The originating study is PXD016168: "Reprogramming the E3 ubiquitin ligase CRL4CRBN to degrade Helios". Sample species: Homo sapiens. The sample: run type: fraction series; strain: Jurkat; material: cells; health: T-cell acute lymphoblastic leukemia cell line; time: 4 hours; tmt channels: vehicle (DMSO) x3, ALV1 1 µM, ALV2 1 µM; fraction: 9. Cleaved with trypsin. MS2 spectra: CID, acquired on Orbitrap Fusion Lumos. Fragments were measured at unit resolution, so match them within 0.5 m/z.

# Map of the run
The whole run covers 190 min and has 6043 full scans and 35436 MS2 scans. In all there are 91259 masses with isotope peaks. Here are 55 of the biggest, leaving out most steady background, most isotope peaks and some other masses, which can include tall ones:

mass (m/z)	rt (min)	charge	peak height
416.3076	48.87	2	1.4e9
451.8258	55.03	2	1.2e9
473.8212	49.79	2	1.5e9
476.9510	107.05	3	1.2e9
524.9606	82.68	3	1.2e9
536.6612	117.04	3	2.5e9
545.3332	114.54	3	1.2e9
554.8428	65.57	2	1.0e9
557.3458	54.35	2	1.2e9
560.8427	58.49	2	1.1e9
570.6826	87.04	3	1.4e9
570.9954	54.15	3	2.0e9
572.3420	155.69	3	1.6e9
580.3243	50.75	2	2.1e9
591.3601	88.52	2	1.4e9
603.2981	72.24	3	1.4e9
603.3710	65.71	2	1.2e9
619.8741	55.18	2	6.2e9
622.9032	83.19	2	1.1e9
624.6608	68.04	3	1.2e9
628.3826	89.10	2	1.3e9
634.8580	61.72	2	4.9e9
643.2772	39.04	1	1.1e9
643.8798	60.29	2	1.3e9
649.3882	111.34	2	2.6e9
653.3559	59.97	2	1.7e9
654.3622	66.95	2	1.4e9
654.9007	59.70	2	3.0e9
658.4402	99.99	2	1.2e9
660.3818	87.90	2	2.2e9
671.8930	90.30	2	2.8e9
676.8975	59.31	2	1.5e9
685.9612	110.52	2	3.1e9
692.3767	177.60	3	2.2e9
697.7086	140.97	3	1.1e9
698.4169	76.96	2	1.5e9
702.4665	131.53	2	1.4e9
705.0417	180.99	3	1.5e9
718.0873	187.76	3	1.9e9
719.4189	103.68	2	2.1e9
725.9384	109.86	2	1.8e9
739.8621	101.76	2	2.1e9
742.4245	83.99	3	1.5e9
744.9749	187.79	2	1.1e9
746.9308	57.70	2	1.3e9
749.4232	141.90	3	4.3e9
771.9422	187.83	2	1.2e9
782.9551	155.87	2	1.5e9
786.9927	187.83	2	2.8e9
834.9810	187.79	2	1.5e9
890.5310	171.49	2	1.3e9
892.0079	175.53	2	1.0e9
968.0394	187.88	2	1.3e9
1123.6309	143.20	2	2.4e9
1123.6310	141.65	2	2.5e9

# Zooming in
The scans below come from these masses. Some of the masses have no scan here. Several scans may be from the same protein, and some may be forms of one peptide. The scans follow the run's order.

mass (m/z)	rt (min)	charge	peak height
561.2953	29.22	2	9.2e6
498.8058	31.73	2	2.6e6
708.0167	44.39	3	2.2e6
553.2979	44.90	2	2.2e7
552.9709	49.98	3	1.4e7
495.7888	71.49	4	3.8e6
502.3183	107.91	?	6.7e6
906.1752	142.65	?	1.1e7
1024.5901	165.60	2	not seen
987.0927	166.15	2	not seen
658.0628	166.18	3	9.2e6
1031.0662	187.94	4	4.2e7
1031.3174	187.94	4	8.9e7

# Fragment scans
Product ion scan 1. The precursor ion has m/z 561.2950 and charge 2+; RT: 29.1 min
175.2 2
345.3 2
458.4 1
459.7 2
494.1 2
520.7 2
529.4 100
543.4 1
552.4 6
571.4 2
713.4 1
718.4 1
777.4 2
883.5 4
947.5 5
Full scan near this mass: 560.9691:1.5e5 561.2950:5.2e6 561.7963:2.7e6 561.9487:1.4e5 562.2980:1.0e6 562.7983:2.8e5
Likeliest peptide: [TMT6plex]-DLLM[Oxidation]NDR, probability 0.90
Source protein: Sister chromatid cohesion protein PDS5 homolog B (PDS5B, Q9NTI5) (or a close relative)
Labelled peaks:
175.2 2 y1
345.3 2 b1
458.4 1 b2
459.7 2 ?
494.1 2 ?
520.7 2 ?
529.4 100 ?
543.4 1 a3
552.4 6 prec-H2O++
571.4 2 b3
713.4 1 ?
718.4 1 b4
777.4 2 ?
883.5 4 ?
947.5 5 b6

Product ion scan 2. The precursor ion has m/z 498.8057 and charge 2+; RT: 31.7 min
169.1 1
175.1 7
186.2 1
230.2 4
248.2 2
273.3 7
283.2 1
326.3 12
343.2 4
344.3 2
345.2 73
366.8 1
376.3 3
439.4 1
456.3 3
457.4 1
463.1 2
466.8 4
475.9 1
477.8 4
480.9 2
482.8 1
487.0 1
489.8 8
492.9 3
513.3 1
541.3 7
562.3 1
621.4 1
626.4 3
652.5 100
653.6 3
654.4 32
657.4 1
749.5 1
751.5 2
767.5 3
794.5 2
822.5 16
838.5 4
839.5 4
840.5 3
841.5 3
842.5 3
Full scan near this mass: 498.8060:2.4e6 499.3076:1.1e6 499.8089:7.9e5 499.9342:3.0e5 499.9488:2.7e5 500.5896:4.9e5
Likeliest peptide: [TMT6plex]-DPVLPAR, probability 0.98
Source protein: Sister chromatid cohesion protein PDS5 homolog B (PDS5B, Q9NTI5)
Labelled peaks:
169.1 1 ?
175.1 7 y1
186.2 1 ?
230.2 4 ?
248.2 2 ?
273.3 7 ?
283.2 1 ?
326.3 12 y3-NH3
343.2 4 y3
344.3 2 ?
345.2 73 b1
366.8 1 ?
376.3 3 ?
439.4 1 ?
456.3 3 y4
457.4 1 ?
463.1 2 ?
466.8 4 ?
475.9 1 ?
477.8 4 ?
480.9 2 ?
482.8 1 ?
487.0 1 ?
489.8 8 prec-H2O++
492.9 3 ?
513.3 1 ?
541.3 7 b3
562.3 1 ?
621.4 1 ?
626.4 3 a4
652.5 100 y6
653.6 3 y6 M+1
654.4 32 b4
657.4 1 ?
749.5 1 ?
751.5 2 b5
767.5 3 ?
794.5 2 a6
822.5 16 b6
838.5 4 ?
839.5 4 ?
840.5 3 ?
841.5 3 ?
842.5 3 ?

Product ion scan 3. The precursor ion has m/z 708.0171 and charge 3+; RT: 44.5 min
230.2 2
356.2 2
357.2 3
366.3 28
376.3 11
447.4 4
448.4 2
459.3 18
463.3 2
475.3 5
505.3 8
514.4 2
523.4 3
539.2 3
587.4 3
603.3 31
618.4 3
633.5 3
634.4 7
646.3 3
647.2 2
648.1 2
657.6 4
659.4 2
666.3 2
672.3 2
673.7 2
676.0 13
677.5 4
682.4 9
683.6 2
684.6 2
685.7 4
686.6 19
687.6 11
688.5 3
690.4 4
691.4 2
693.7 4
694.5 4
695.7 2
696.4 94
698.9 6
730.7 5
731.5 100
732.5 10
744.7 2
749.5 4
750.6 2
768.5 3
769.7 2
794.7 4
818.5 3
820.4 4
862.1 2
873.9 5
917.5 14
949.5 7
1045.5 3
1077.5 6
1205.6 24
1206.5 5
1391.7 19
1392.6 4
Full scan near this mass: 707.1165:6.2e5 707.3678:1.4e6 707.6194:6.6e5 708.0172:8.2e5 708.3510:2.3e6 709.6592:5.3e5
Likeliest peptide: [TMT6plex]-TASESDEQQWPEEK[TMT6plex], probability 0.99
Source protein: Sister chromatid cohesion protein PDS5 homolog B (PDS5B, Q9NTI5)
Labelled peaks:
230.2 2 ?
356.2 2 ?
357.2 3 ?
366.3 28 y4++
376.3 11 y1
447.4 4 ?
448.4 2 ?
459.3 18 y5++
463.3 2 ?
475.3 5 b7++
505.3 8 y2
514.4 2 ?
523.4 3 y6++
539.2 3 b8++
587.4 3 y7++
603.3 31 b9++
618.4 3 b4
633.5 3 ?
634.4 7 y3
646.3 3 ?
647.2 2 ?
648.1 2 ?
657.6 4 ?
659.4 2 ?
666.3 2 ?
672.3 2 ?
673.7 2 ?
676.0 13 ?
677.5 4 ?
682.4 9 ?
683.6 2 ?
684.6 2 ?
685.7 4 ?
686.6 19 ?
687.6 11 ?
688.5 3 ?
690.4 4 ?
691.4 2 ?
693.7 4 ?
694.5 4 ?
695.7 2 ?
696.4 94 b10++
698.9 6 ?
730.7 5 ?
731.5 100 y4
732.5 10 y4 M+1
744.7 2 ?
749.5 4 ?
750.6 2 ?
768.5 3 ?
769.7 2 ?
794.7 4 ?
818.5 3 ?
820.4 4 b6
862.1 2 ?
873.9 5 b13++
917.5 14 y5
949.5 7 b7
1045.5 3 y6
1077.5 6 b8
1205.6 24 b9
1206.5 5 b9 M+1
1391.7 19 b10
1392.6 4 b10 M+1

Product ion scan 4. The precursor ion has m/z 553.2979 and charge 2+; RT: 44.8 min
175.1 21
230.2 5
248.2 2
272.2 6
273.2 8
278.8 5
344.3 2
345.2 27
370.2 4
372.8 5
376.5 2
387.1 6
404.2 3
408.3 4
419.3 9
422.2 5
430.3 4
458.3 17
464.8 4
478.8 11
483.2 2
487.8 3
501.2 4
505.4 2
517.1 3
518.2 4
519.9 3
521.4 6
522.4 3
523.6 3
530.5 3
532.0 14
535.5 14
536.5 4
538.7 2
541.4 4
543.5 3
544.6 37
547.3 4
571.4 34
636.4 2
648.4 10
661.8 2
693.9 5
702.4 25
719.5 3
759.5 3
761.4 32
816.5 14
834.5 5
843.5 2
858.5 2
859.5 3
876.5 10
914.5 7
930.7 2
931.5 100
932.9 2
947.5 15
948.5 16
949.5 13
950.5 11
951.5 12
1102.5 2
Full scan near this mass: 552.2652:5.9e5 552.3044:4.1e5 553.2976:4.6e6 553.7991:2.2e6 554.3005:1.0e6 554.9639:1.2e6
Compared with scan 1, this peptide measures about 15.99 Da lighter. Shared peaks include that scan's b1, b2, b3 and y1. Moved by the same mass: that scan's b4 to 702.4, b6 to 931.5.
Likeliest peptide: [TMT6plex]-DLLMNDR, probability 0.99
Source protein: Sister chromatid cohesion protein PDS5 homolog B (PDS5B, Q9NTI5) (or a close relative)
Labelled peaks:
175.1 21 y1
230.2 5 ?
248.2 2 ?
272.2 6 y2-H2O
273.2 8 y2-NH3
278.8 5 ?
344.3 2 ?
345.2 27 b1
370.2 4 ?
372.8 5 ?
376.5 2 ?
387.1 6 y3-NH3
404.2 3 y3
408.3 4 ?
419.3 9 ?
422.2 5 ?
430.3 4 a2
458.3 17 b2
464.8 4 ?
478.8 11 ?
483.2 2 ?
487.8 3 ?
501.2 4 ?
505.4 2 ?
517.1 3 ?
518.2 4 y4-NH3
519.9 3 ?
521.4 6 ?
522.4 3 ?
523.6 3 ?
530.5 3 ?
532.0 14 ?
535.5 14 y4
536.5 4 y4 M+1
538.7 2 ?
541.4 4 ?
543.5 3 a3
544.6 37 prec-H2O++
547.3 4 ?
571.4 34 b3
636.4 2 ?
648.4 10 y5
661.8 2 ?
693.9 5 ?
702.4 25 b4
719.5 3 ?
759.5 3 ?
761.4 32 y6
816.5 14 b5
834.5 5 ?
843.5 2 ?
858.5 2 ?
859.5 3 ?
876.5 10 ?
914.5 7 b6-NH3
930.7 2 ?
931.5 100 b6
932.9 2 ?
947.5 15 ?
948.5 16 ?
949.5 13 ?
950.5 11 ?
951.5 12 ?
1102.5 2 ?

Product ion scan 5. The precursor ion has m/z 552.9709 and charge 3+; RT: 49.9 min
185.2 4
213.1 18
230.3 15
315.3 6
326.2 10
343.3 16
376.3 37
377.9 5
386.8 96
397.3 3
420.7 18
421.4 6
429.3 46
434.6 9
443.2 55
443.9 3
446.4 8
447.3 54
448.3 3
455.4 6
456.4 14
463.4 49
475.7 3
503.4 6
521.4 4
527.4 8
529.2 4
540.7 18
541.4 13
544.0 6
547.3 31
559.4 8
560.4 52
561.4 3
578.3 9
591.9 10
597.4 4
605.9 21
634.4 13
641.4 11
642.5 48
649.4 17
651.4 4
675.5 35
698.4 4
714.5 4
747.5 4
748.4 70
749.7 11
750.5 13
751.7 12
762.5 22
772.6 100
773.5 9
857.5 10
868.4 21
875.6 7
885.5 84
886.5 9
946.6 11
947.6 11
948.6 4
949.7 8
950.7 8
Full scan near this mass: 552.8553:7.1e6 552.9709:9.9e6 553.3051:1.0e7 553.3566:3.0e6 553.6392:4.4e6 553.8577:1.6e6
Likeliest peptide: [TMT6plex]-C[Carbamidomethyl]LMNHPDLAK[TMT6plex], probability 0.99
Source protein: Sister chromatid cohesion protein PDS5 homolog B (PDS5B, Q9NTI5) (or a close relative)
Labelled peaks:
185.2 4 ?
213.1 18 ?
230.3 15 ?
315.3 6 ?
326.2 10 ?
343.3 16 ?
376.3 37 y1
377.9 5 y5-H2O++
386.8 96 y5++
397.3 3 ?
420.7 18 ?
421.4 6 ?
429.3 46 y2-H2O
434.6 9 ?
443.2 55 b5++
443.9 3 ?
446.4 8 y6-H2O++
447.3 54 y2
448.3 3 y2 M+1
455.4 6 y6++
456.4 14 ?
463.4 49 ?
475.7 3 ?
503.4 6 b2
521.4 4 ?
527.4 8 ?
529.2 4 ?
540.7 18 ?
541.4 13 ?
544.0 6 ?
547.3 31 prec-H2O+++
559.4 8 ?
560.4 52 y3
561.4 3 y3 M+1
578.3 9 ?
591.9 10 ?
597.4 4 ?
605.9 21 b8++
634.4 13 b3 or y9++
641.4 11 b9++
642.5 48 ?
649.4 17 ?
651.4 4 ?
675.5 35 y4
698.4 4 ?
714.5 4 ?
747.5 4 ?
748.4 70 b4
749.7 11 ?
750.5 13 ?
751.7 12 ?
762.5 22 ?
772.6 100 y5
773.5 9 y5 M+1
857.5 10 ?
868.4 21 b5-NH3
875.6 7 ?
885.5 84 b5
886.5 9 b5 M+1
946.6 11 ?
947.6 11 ?
948.6 4 ?
949.7 8 ?
950.7 8 ?

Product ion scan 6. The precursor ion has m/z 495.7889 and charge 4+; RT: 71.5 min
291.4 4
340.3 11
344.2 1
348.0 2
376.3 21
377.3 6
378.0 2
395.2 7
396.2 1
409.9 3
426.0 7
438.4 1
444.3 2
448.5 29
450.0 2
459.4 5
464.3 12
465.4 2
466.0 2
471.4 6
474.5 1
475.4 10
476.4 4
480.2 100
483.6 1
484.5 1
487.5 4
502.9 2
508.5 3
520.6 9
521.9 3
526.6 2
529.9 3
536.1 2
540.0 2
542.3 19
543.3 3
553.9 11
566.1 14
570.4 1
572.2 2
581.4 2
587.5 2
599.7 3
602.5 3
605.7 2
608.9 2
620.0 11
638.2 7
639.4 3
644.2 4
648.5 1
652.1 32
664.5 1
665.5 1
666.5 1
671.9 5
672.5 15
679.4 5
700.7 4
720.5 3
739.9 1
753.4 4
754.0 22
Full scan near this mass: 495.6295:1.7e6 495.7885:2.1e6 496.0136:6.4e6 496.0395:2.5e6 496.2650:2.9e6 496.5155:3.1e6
Likeliest peptide: [TMT6plex]-TIHLLAHDPDYVK[TMT6plex], probability 0.99
Source protein: Sister chromatid cohesion protein PDS5 homolog B (PDS5B, Q9NTI5)
Labelled peaks:
291.4 4 ?
340.3 11 ?
344.2 1 ?
348.0 2 ?
376.3 21 y1
377.3 6 ?
378.0 2 ?
395.2 7 ?
396.2 1 ?
409.9 3 ?
426.0 7 ?
438.4 1 ?
444.3 2 b2
448.5 29 b10+++
450.0 2 ?
459.4 5 ?
464.3 12 ?
465.4 2 ?
466.0 2 ?
471.4 6 ?
474.5 1 ?
475.4 10 y2
476.4 4 y2 M+1
480.2 100 ?
483.6 1 ?
484.5 1 ?
487.5 4 ?
502.9 2 ?
508.5 3 ?
520.6 9 ?
521.9 3 ?
526.6 2 ?
529.9 3 ?
536.1 2 ?
540.0 2 ?
542.3 19 ?
543.3 3 ?
553.9 11 ?
566.1 14 b8++
570.4 1 ?
572.2 2 ?
581.4 2 ?
587.5 2 ?
599.7 3 ?
602.5 3 ?
605.7 2 ?
608.9 2 ?
620.0 11 ?
638.2 7 ?
639.4 3 ?
644.2 4 ?
648.5 1 ?
652.1 32 ?
664.5 1 ?
665.5 1 ?
666.5 1 ?
671.9 5 b10++
672.5 15 ?
679.4 5 ?
700.7 4 ?
720.5 3 ?
739.9 1 ?
753.4 4 ?
754.0 22 ?

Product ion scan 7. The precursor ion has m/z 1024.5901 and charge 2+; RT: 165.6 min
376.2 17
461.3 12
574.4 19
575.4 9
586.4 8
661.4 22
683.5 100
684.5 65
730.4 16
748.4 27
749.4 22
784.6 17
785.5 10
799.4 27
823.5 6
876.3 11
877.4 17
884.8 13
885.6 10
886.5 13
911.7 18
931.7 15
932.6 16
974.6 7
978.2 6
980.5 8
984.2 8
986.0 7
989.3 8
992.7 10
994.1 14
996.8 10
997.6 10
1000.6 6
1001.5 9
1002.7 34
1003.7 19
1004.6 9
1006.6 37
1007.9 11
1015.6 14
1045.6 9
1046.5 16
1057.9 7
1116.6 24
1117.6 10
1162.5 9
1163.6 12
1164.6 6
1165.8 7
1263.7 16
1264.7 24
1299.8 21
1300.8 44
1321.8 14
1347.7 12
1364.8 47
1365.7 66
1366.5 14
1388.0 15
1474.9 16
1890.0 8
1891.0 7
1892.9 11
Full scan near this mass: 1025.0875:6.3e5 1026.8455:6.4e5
Likeliest peptide: [TMT6plex]-C[Carbamidomethyl]ALSSPSLAFTPPIK[TMT6plex] picked at isotope +1, probability 0.99
Source protein: Nucleoporin NUP35 (NUP35, Q8NFH5)
Labelled peaks:
376.2 17 y1
461.3 12 b2
574.4 19 b3
575.4 9 b3 M+1
586.4 8 y3
661.4 22 b4
683.5 100 y4
684.5 65 ?
730.4 16 b5-H2O
748.4 27 b5
749.4 22 ?
784.6 17 y5
785.5 10 y5 M+1
799.4 27 ?
823.5 6 ?
876.3 11 ?
877.4 17 ?
884.8 13 ?
885.6 10 ?
886.5 13 ?
911.7 18 ?
931.7 15 y6
932.6 16 b7
974.6 7 ?
978.2 6 ?
980.5 8 ?
984.2 8 ?
986.0 7 ?
989.3 8 ?
992.7 10 ?
994.1 14 ?
996.8 10 ?
997.6 10 ?
1000.6 6 ?
1001.5 9 ?
1002.7 34 y7
1003.7 19 y7 M+1
1004.6 9 ?
1006.6 37 ?
1007.9 11 ?
1015.6 14 ?
1045.6 9 b8
1046.5 16 ?
1057.9 7 ?
1116.6 24 b9
1117.6 10 b9 M+1
1162.5 9 ?
1163.6 12 ?
1164.6 6 ?
1165.8 7 ?
1263.7 16 b10
1264.7 24 ?
1299.8 21 y10
1300.8 44 ?
1321.8 14 ?
1347.7 12 ?
1364.8 47 b11
1365.7 66 ?
1366.5 14 ?
1388.0 15 ?
1474.9 16 ?
1890.0 8 ?
1891.0 7 ?
1892.9 11 ?

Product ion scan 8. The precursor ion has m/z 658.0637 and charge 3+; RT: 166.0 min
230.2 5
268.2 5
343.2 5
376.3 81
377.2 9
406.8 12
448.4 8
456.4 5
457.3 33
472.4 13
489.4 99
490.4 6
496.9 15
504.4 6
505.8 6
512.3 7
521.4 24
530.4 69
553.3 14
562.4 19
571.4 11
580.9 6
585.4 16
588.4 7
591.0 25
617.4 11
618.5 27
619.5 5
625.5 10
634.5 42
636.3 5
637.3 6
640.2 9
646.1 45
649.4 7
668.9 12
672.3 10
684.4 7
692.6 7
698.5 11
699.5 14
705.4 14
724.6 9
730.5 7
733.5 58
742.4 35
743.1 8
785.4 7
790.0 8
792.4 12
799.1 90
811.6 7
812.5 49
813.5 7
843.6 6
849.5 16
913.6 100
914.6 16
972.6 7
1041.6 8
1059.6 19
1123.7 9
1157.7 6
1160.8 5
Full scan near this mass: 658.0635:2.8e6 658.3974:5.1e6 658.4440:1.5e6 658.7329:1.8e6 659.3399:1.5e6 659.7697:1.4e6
Likeliest peptide: [TMT6plex]-EIINITPLGSSELK[TMT6plex], probability 0.99
Source protein: IQ calmodulin-binding motif-containing protein 1 (IQCB1, Q15051)
Labelled peaks:
230.2 5 ?
268.2 5 ?
343.2 5 ?
376.3 81 y1
377.2 9 y1 M+1
406.8 12 b5++
448.4 8 ?
456.4 5 ?
457.3 33 b6++
472.4 13 b2
489.4 99 y2
490.4 6 y2 M+1
496.9 15 b7-H2O++
504.4 6 ?
505.8 6 b7++
512.3 7 ?
521.4 24 y8-H2O++
530.4 69 y8++
553.3 14 b8-H2O++
562.4 19 b8++
571.4 11 ?
580.9 6 y9++
585.4 16 b3
588.4 7 ?
591.0 25 b9++
617.4 11 ?
618.5 27 y3
619.5 5 y3 M+1
625.5 10 b10-H2O++
634.5 42 b10++
636.3 5 ?
637.3 6 ?
640.2 9 ?
646.1 45 ?
649.4 7 ?
668.9 12 b11-H2O++
672.3 10 ?
684.4 7 ?
692.6 7 ?
698.5 11 ?
699.5 14 b4
705.4 14 y4
724.6 9 ?
730.5 7 ?
733.5 58 b12-H2O++
742.4 35 b12++
743.1 8 ?
785.4 7 ?
790.0 8 b13-H2O++
792.4 12 y5
799.1 90 b13++
811.6 7 ?
812.5 49 b5
813.5 7 b5 M+1
843.6 6 ?
849.5 16 y6
913.6 100 b6
914.6 16 b6 M+1
972.6 7 ?
1041.6 8 y8-H2O
1059.6 19 y8
1123.7 9 b8
1157.7 6 ?
1160.8 5 y9

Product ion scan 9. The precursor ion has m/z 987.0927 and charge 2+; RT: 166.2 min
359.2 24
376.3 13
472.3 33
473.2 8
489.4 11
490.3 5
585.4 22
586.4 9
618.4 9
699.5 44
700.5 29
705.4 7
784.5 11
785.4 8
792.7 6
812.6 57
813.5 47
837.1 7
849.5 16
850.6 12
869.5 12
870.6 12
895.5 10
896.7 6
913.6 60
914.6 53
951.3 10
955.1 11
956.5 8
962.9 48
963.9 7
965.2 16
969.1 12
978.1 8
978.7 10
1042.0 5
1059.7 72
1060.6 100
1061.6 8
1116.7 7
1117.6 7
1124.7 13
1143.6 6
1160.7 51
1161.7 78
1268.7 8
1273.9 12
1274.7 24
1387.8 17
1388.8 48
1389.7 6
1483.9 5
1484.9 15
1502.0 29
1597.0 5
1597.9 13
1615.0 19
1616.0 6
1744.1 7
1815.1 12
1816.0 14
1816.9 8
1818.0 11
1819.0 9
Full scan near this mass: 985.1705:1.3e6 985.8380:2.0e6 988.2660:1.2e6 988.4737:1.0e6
Likeliest peptide: [TMT6plex]-EIINITPLGSSELK[TMT6plex] picked at isotope +1, probability 0.85; alternatively [TMT6plex]-EIIN[Deamidated]ITPLGSSELK[TMT6plex], probability 0.15
The extra dalton could be deamidation or an isotope peak.
Source protein: IQ calmodulin-binding motif-containing protein 1 (IQCB1, Q15051)
Labelled peaks for the first candidate:
359.2 24 b1
376.3 13 y1
472.3 33 b2
473.2 8 b2 M+1
489.4 11 y2
490.3 5 ?
585.4 22 b3
586.4 9 b3 M+1
618.4 9 y3
699.5 44 b4
700.5 29 ?
705.4 7 y4
784.5 11 a5
785.4 8 ?
792.7 6 y5
812.6 57 b5
813.5 47 ?
837.1 7 ?
849.5 16 y6
850.6 12 ?
869.5 12 ?
870.6 12 ?
895.5 10 b6-H2O
896.7 6 ?
913.6 60 b6
914.6 53 ?
951.3 10 ?
955.1 11 ?
956.5 8 ?
962.9 48 ?
963.9 7 ?
965.2 16 ?
969.1 12 ?
978.1 8 ?
978.7 10 ?
1042.0 5 ?
1059.7 72 y8
1060.6 100 ?
1061.6 8 ?
1116.7 7 ?
1117.6 7 ?
1124.7 13 ?
1143.6 6 y9-NH3
1160.7 51 y9
1161.7 78 ?
1268.7 8 ?
1273.9 12 y10
1274.7 24 ?
1387.8 17 y11
1388.8 48 ?
1389.7 6 ?
1483.9 5 ?
1484.9 15 ?
1502.0 29 ?
1597.0 5 ?
1597.9 13 ?
1615.0 19 ?
1616.0 6 ?
1744.1 7 ?
1815.1 12 ?
1816.0 14 ?
1816.9 8 ?
1818.0 11 ?
1819.0 9 ?

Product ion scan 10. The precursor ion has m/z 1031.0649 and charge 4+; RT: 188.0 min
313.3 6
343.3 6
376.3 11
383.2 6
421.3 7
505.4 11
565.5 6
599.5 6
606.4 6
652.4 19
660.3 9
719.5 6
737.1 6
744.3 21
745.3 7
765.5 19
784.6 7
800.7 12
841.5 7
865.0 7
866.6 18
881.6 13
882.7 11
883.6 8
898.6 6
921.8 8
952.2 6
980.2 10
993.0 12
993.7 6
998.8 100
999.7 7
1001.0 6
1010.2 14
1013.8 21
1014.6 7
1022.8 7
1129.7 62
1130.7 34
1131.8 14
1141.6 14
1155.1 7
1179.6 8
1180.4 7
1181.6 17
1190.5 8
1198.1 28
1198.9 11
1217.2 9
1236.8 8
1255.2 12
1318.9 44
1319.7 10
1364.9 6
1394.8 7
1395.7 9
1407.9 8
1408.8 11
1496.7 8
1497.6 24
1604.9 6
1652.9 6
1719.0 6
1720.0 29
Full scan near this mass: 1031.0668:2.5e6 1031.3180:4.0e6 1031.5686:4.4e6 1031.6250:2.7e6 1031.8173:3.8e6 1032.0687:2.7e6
Likeliest peptide: [TMT6plex]-ILQM[Oxidation]EEEYIQQLC[Carbamidomethyl]EDIIQLK[TMT6plex]PDVVITEK[TMT6plex], probability 0.90
Source protein: T-complex protein 1 subunit gamma (CCT3, P49368)
Labelled peaks:
313.3 6 ?
343.3 6 b1
376.3 11 y1
383.2 6 ?
421.3 7 ?
505.4 11 y2
565.5 6 y8++
599.5 6 ?
606.4 6 y3
652.4 19 ?
660.3 9 ?
719.5 6 y4
737.1 6 ?
744.3 21 y9++
745.3 7 ?
765.5 19 ?
784.6 7 ?
800.7 12 y10++ or y5-H2O
841.5 7 ?
865.0 7 ?
866.6 18 ?
881.6 13 ?
882.7 11 ?
883.6 8 ?
898.6 6 ?
921.8 8 ?
952.2 6 ?
980.2 10 ?
993.0 12 ?
993.7 6 ?
998.8 100 ?
999.7 7 ?
1001.0 6 ?
1010.2 14 ?
1013.8 21 ?
1014.6 7 ?
1022.8 7 ?
1129.7 62 y8
1130.7 34 y8 M+1
1131.8 14 ?
1141.6 14 ?
1155.1 7 ?
1179.6 8 y16++
1180.4 7 ?
1181.6 17 ?
1190.5 8 ?
1198.1 28 b17++
1198.9 11 ?
1217.2 9 ?
1236.8 8 ?
1255.2 12 ?
1318.9 44 ?
1319.7 10 ?
1364.9 6 ?
1394.8 7 b9
1395.7 9 ?
1407.9 8 ?
1408.8 11 ?
1496.7 8 b20++
1497.6 24 ?
1604.9 6 ?
1652.9 6 ?
1719.0 6 ?
1720.0 29 ?

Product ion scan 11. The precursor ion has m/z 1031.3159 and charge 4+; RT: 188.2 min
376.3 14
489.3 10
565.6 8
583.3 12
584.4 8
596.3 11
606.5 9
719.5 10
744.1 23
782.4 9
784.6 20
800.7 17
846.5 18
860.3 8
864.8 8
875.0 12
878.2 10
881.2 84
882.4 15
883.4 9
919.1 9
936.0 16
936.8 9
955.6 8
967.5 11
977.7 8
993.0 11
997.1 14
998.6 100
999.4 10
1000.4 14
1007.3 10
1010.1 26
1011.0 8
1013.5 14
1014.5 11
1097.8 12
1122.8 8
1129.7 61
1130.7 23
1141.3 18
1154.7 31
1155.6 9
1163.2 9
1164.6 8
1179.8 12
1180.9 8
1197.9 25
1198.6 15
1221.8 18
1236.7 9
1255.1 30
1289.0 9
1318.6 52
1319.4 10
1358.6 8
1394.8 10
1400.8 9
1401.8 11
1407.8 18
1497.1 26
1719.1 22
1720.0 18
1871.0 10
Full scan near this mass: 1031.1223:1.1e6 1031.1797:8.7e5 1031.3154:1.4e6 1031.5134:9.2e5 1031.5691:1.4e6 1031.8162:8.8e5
Likeliest peptide: [TMT6plex]-ILQM[Oxidation]EEEYIQQLC[Carbamidomethyl]EDIIQLK[TMT6plex]PDVVITEK[TMT6plex] picked at isotope +1, probability 0.98
Source protein: T-complex protein 1 subunit gamma (CCT3, P49368)
Labelled peaks:
376.3 14 y1
489.3 10 ?
565.6 8 y8++
583.3 12 ?
584.4 8 ?
596.3 11 ?
606.5 9 y3
719.5 10 y4
744.1 23 y9++
782.4 9 ?
784.6 20 ?
800.7 17 ?
846.5 18 ?
860.3 8 b5
864.8 8 y11++
875.0 12 ?
878.2 10 ?
881.2 84 ?
882.4 15 ?
883.4 9 ?
919.1 9 ?
936.0 16 ?
936.8 9 ?
955.6 8 ?
967.5 11 ?
977.7 8 y13++
993.0 11 ?
997.1 14 ?
998.6 100 ?
999.4 10 ?
1000.4 14 ?
1007.3 10 ?
1010.1 26 ?
1011.0 8 ?
1013.5 14 ?
1014.5 11 ?
1097.8 12 ?
1122.8 8 ?
1129.7 61 y8
1130.7 23 y8 M+1
1141.3 18 b16++
1154.7 31 ?
1155.6 9 ?
1163.2 9 ?
1164.6 8 ?
1179.8 12 y16++
1180.9 8 ?
1197.9 25 b17++
1198.6 15 ?
1221.8 18 ?
1236.7 9 y17++
1255.1 30 ?
1289.0 9 ?
1318.6 52 b19++
1319.4 10 ?
1358.6 8 ?
1394.8 10 b9
1400.8 9 ?
1401.8 11 ?
1407.8 18 ?
1497.1 26 b20++
1719.1 22 ?
1720.0 18 ?
1871.0 10 ?

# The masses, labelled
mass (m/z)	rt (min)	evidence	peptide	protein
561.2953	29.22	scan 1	[TMT6plex]-DLLM[Oxidation]NDR	PDS5B (or a close relative)
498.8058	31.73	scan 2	[TMT6plex]-DPVLPAR	PDS5B
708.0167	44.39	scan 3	[TMT6plex]-TASESDEQQWPEEK[TMT6plex]	PDS5B
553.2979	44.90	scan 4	[TMT6plex]-DLLMNDR	PDS5B (or a close relative)
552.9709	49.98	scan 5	[TMT6plex]-C[Carbamidomethyl]LMNHPDLAK[TMT6plex]	PDS5B (or a close relative)
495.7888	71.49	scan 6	[TMT6plex]-TIHLLAHDPDYVK[TMT6plex]	PDS5B
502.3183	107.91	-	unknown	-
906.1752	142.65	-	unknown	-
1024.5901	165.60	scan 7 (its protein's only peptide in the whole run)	[TMT6plex]-C[Carbamidomethyl]ALSSPSLAFTPPIK[TMT6plex] picked at isotope +1	NUP35 (rests on one peptide)
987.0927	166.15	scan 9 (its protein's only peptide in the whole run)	[TMT6plex]-EIINITPLGSSELK[TMT6plex] picked at isotope +1	IQCB1 (rests on one peptide)
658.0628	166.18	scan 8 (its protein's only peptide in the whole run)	[TMT6plex]-EIINITPLGSSELK[TMT6plex]	IQCB1 (rests on one peptide)
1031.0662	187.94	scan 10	[TMT6plex]-ILQM[Oxidation]EEEYIQQLC[Carbamidomethyl]EDIIQLK[TMT6plex]PDVVITEK[TMT6plex]	CCT3
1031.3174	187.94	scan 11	[TMT6plex]-ILQM[Oxidation]EEEYIQQLC[Carbamidomethyl]EDIIQLK[TMT6plex]PDVVITEK[TMT6plex] picked at isotope +1	CCT3

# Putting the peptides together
- Scans 1, 2, 3, 4, 5 and 6: 5 peptides of Sister chromatid cohesion protein PDS5 homolog B (PDS5B, Q9NTI5). These scans cover residues 340-349, 796-802, 995-1007, 1090-1096 and 1255-1268 of its 1447 residues. 2 of the peptides could also come from a close relative.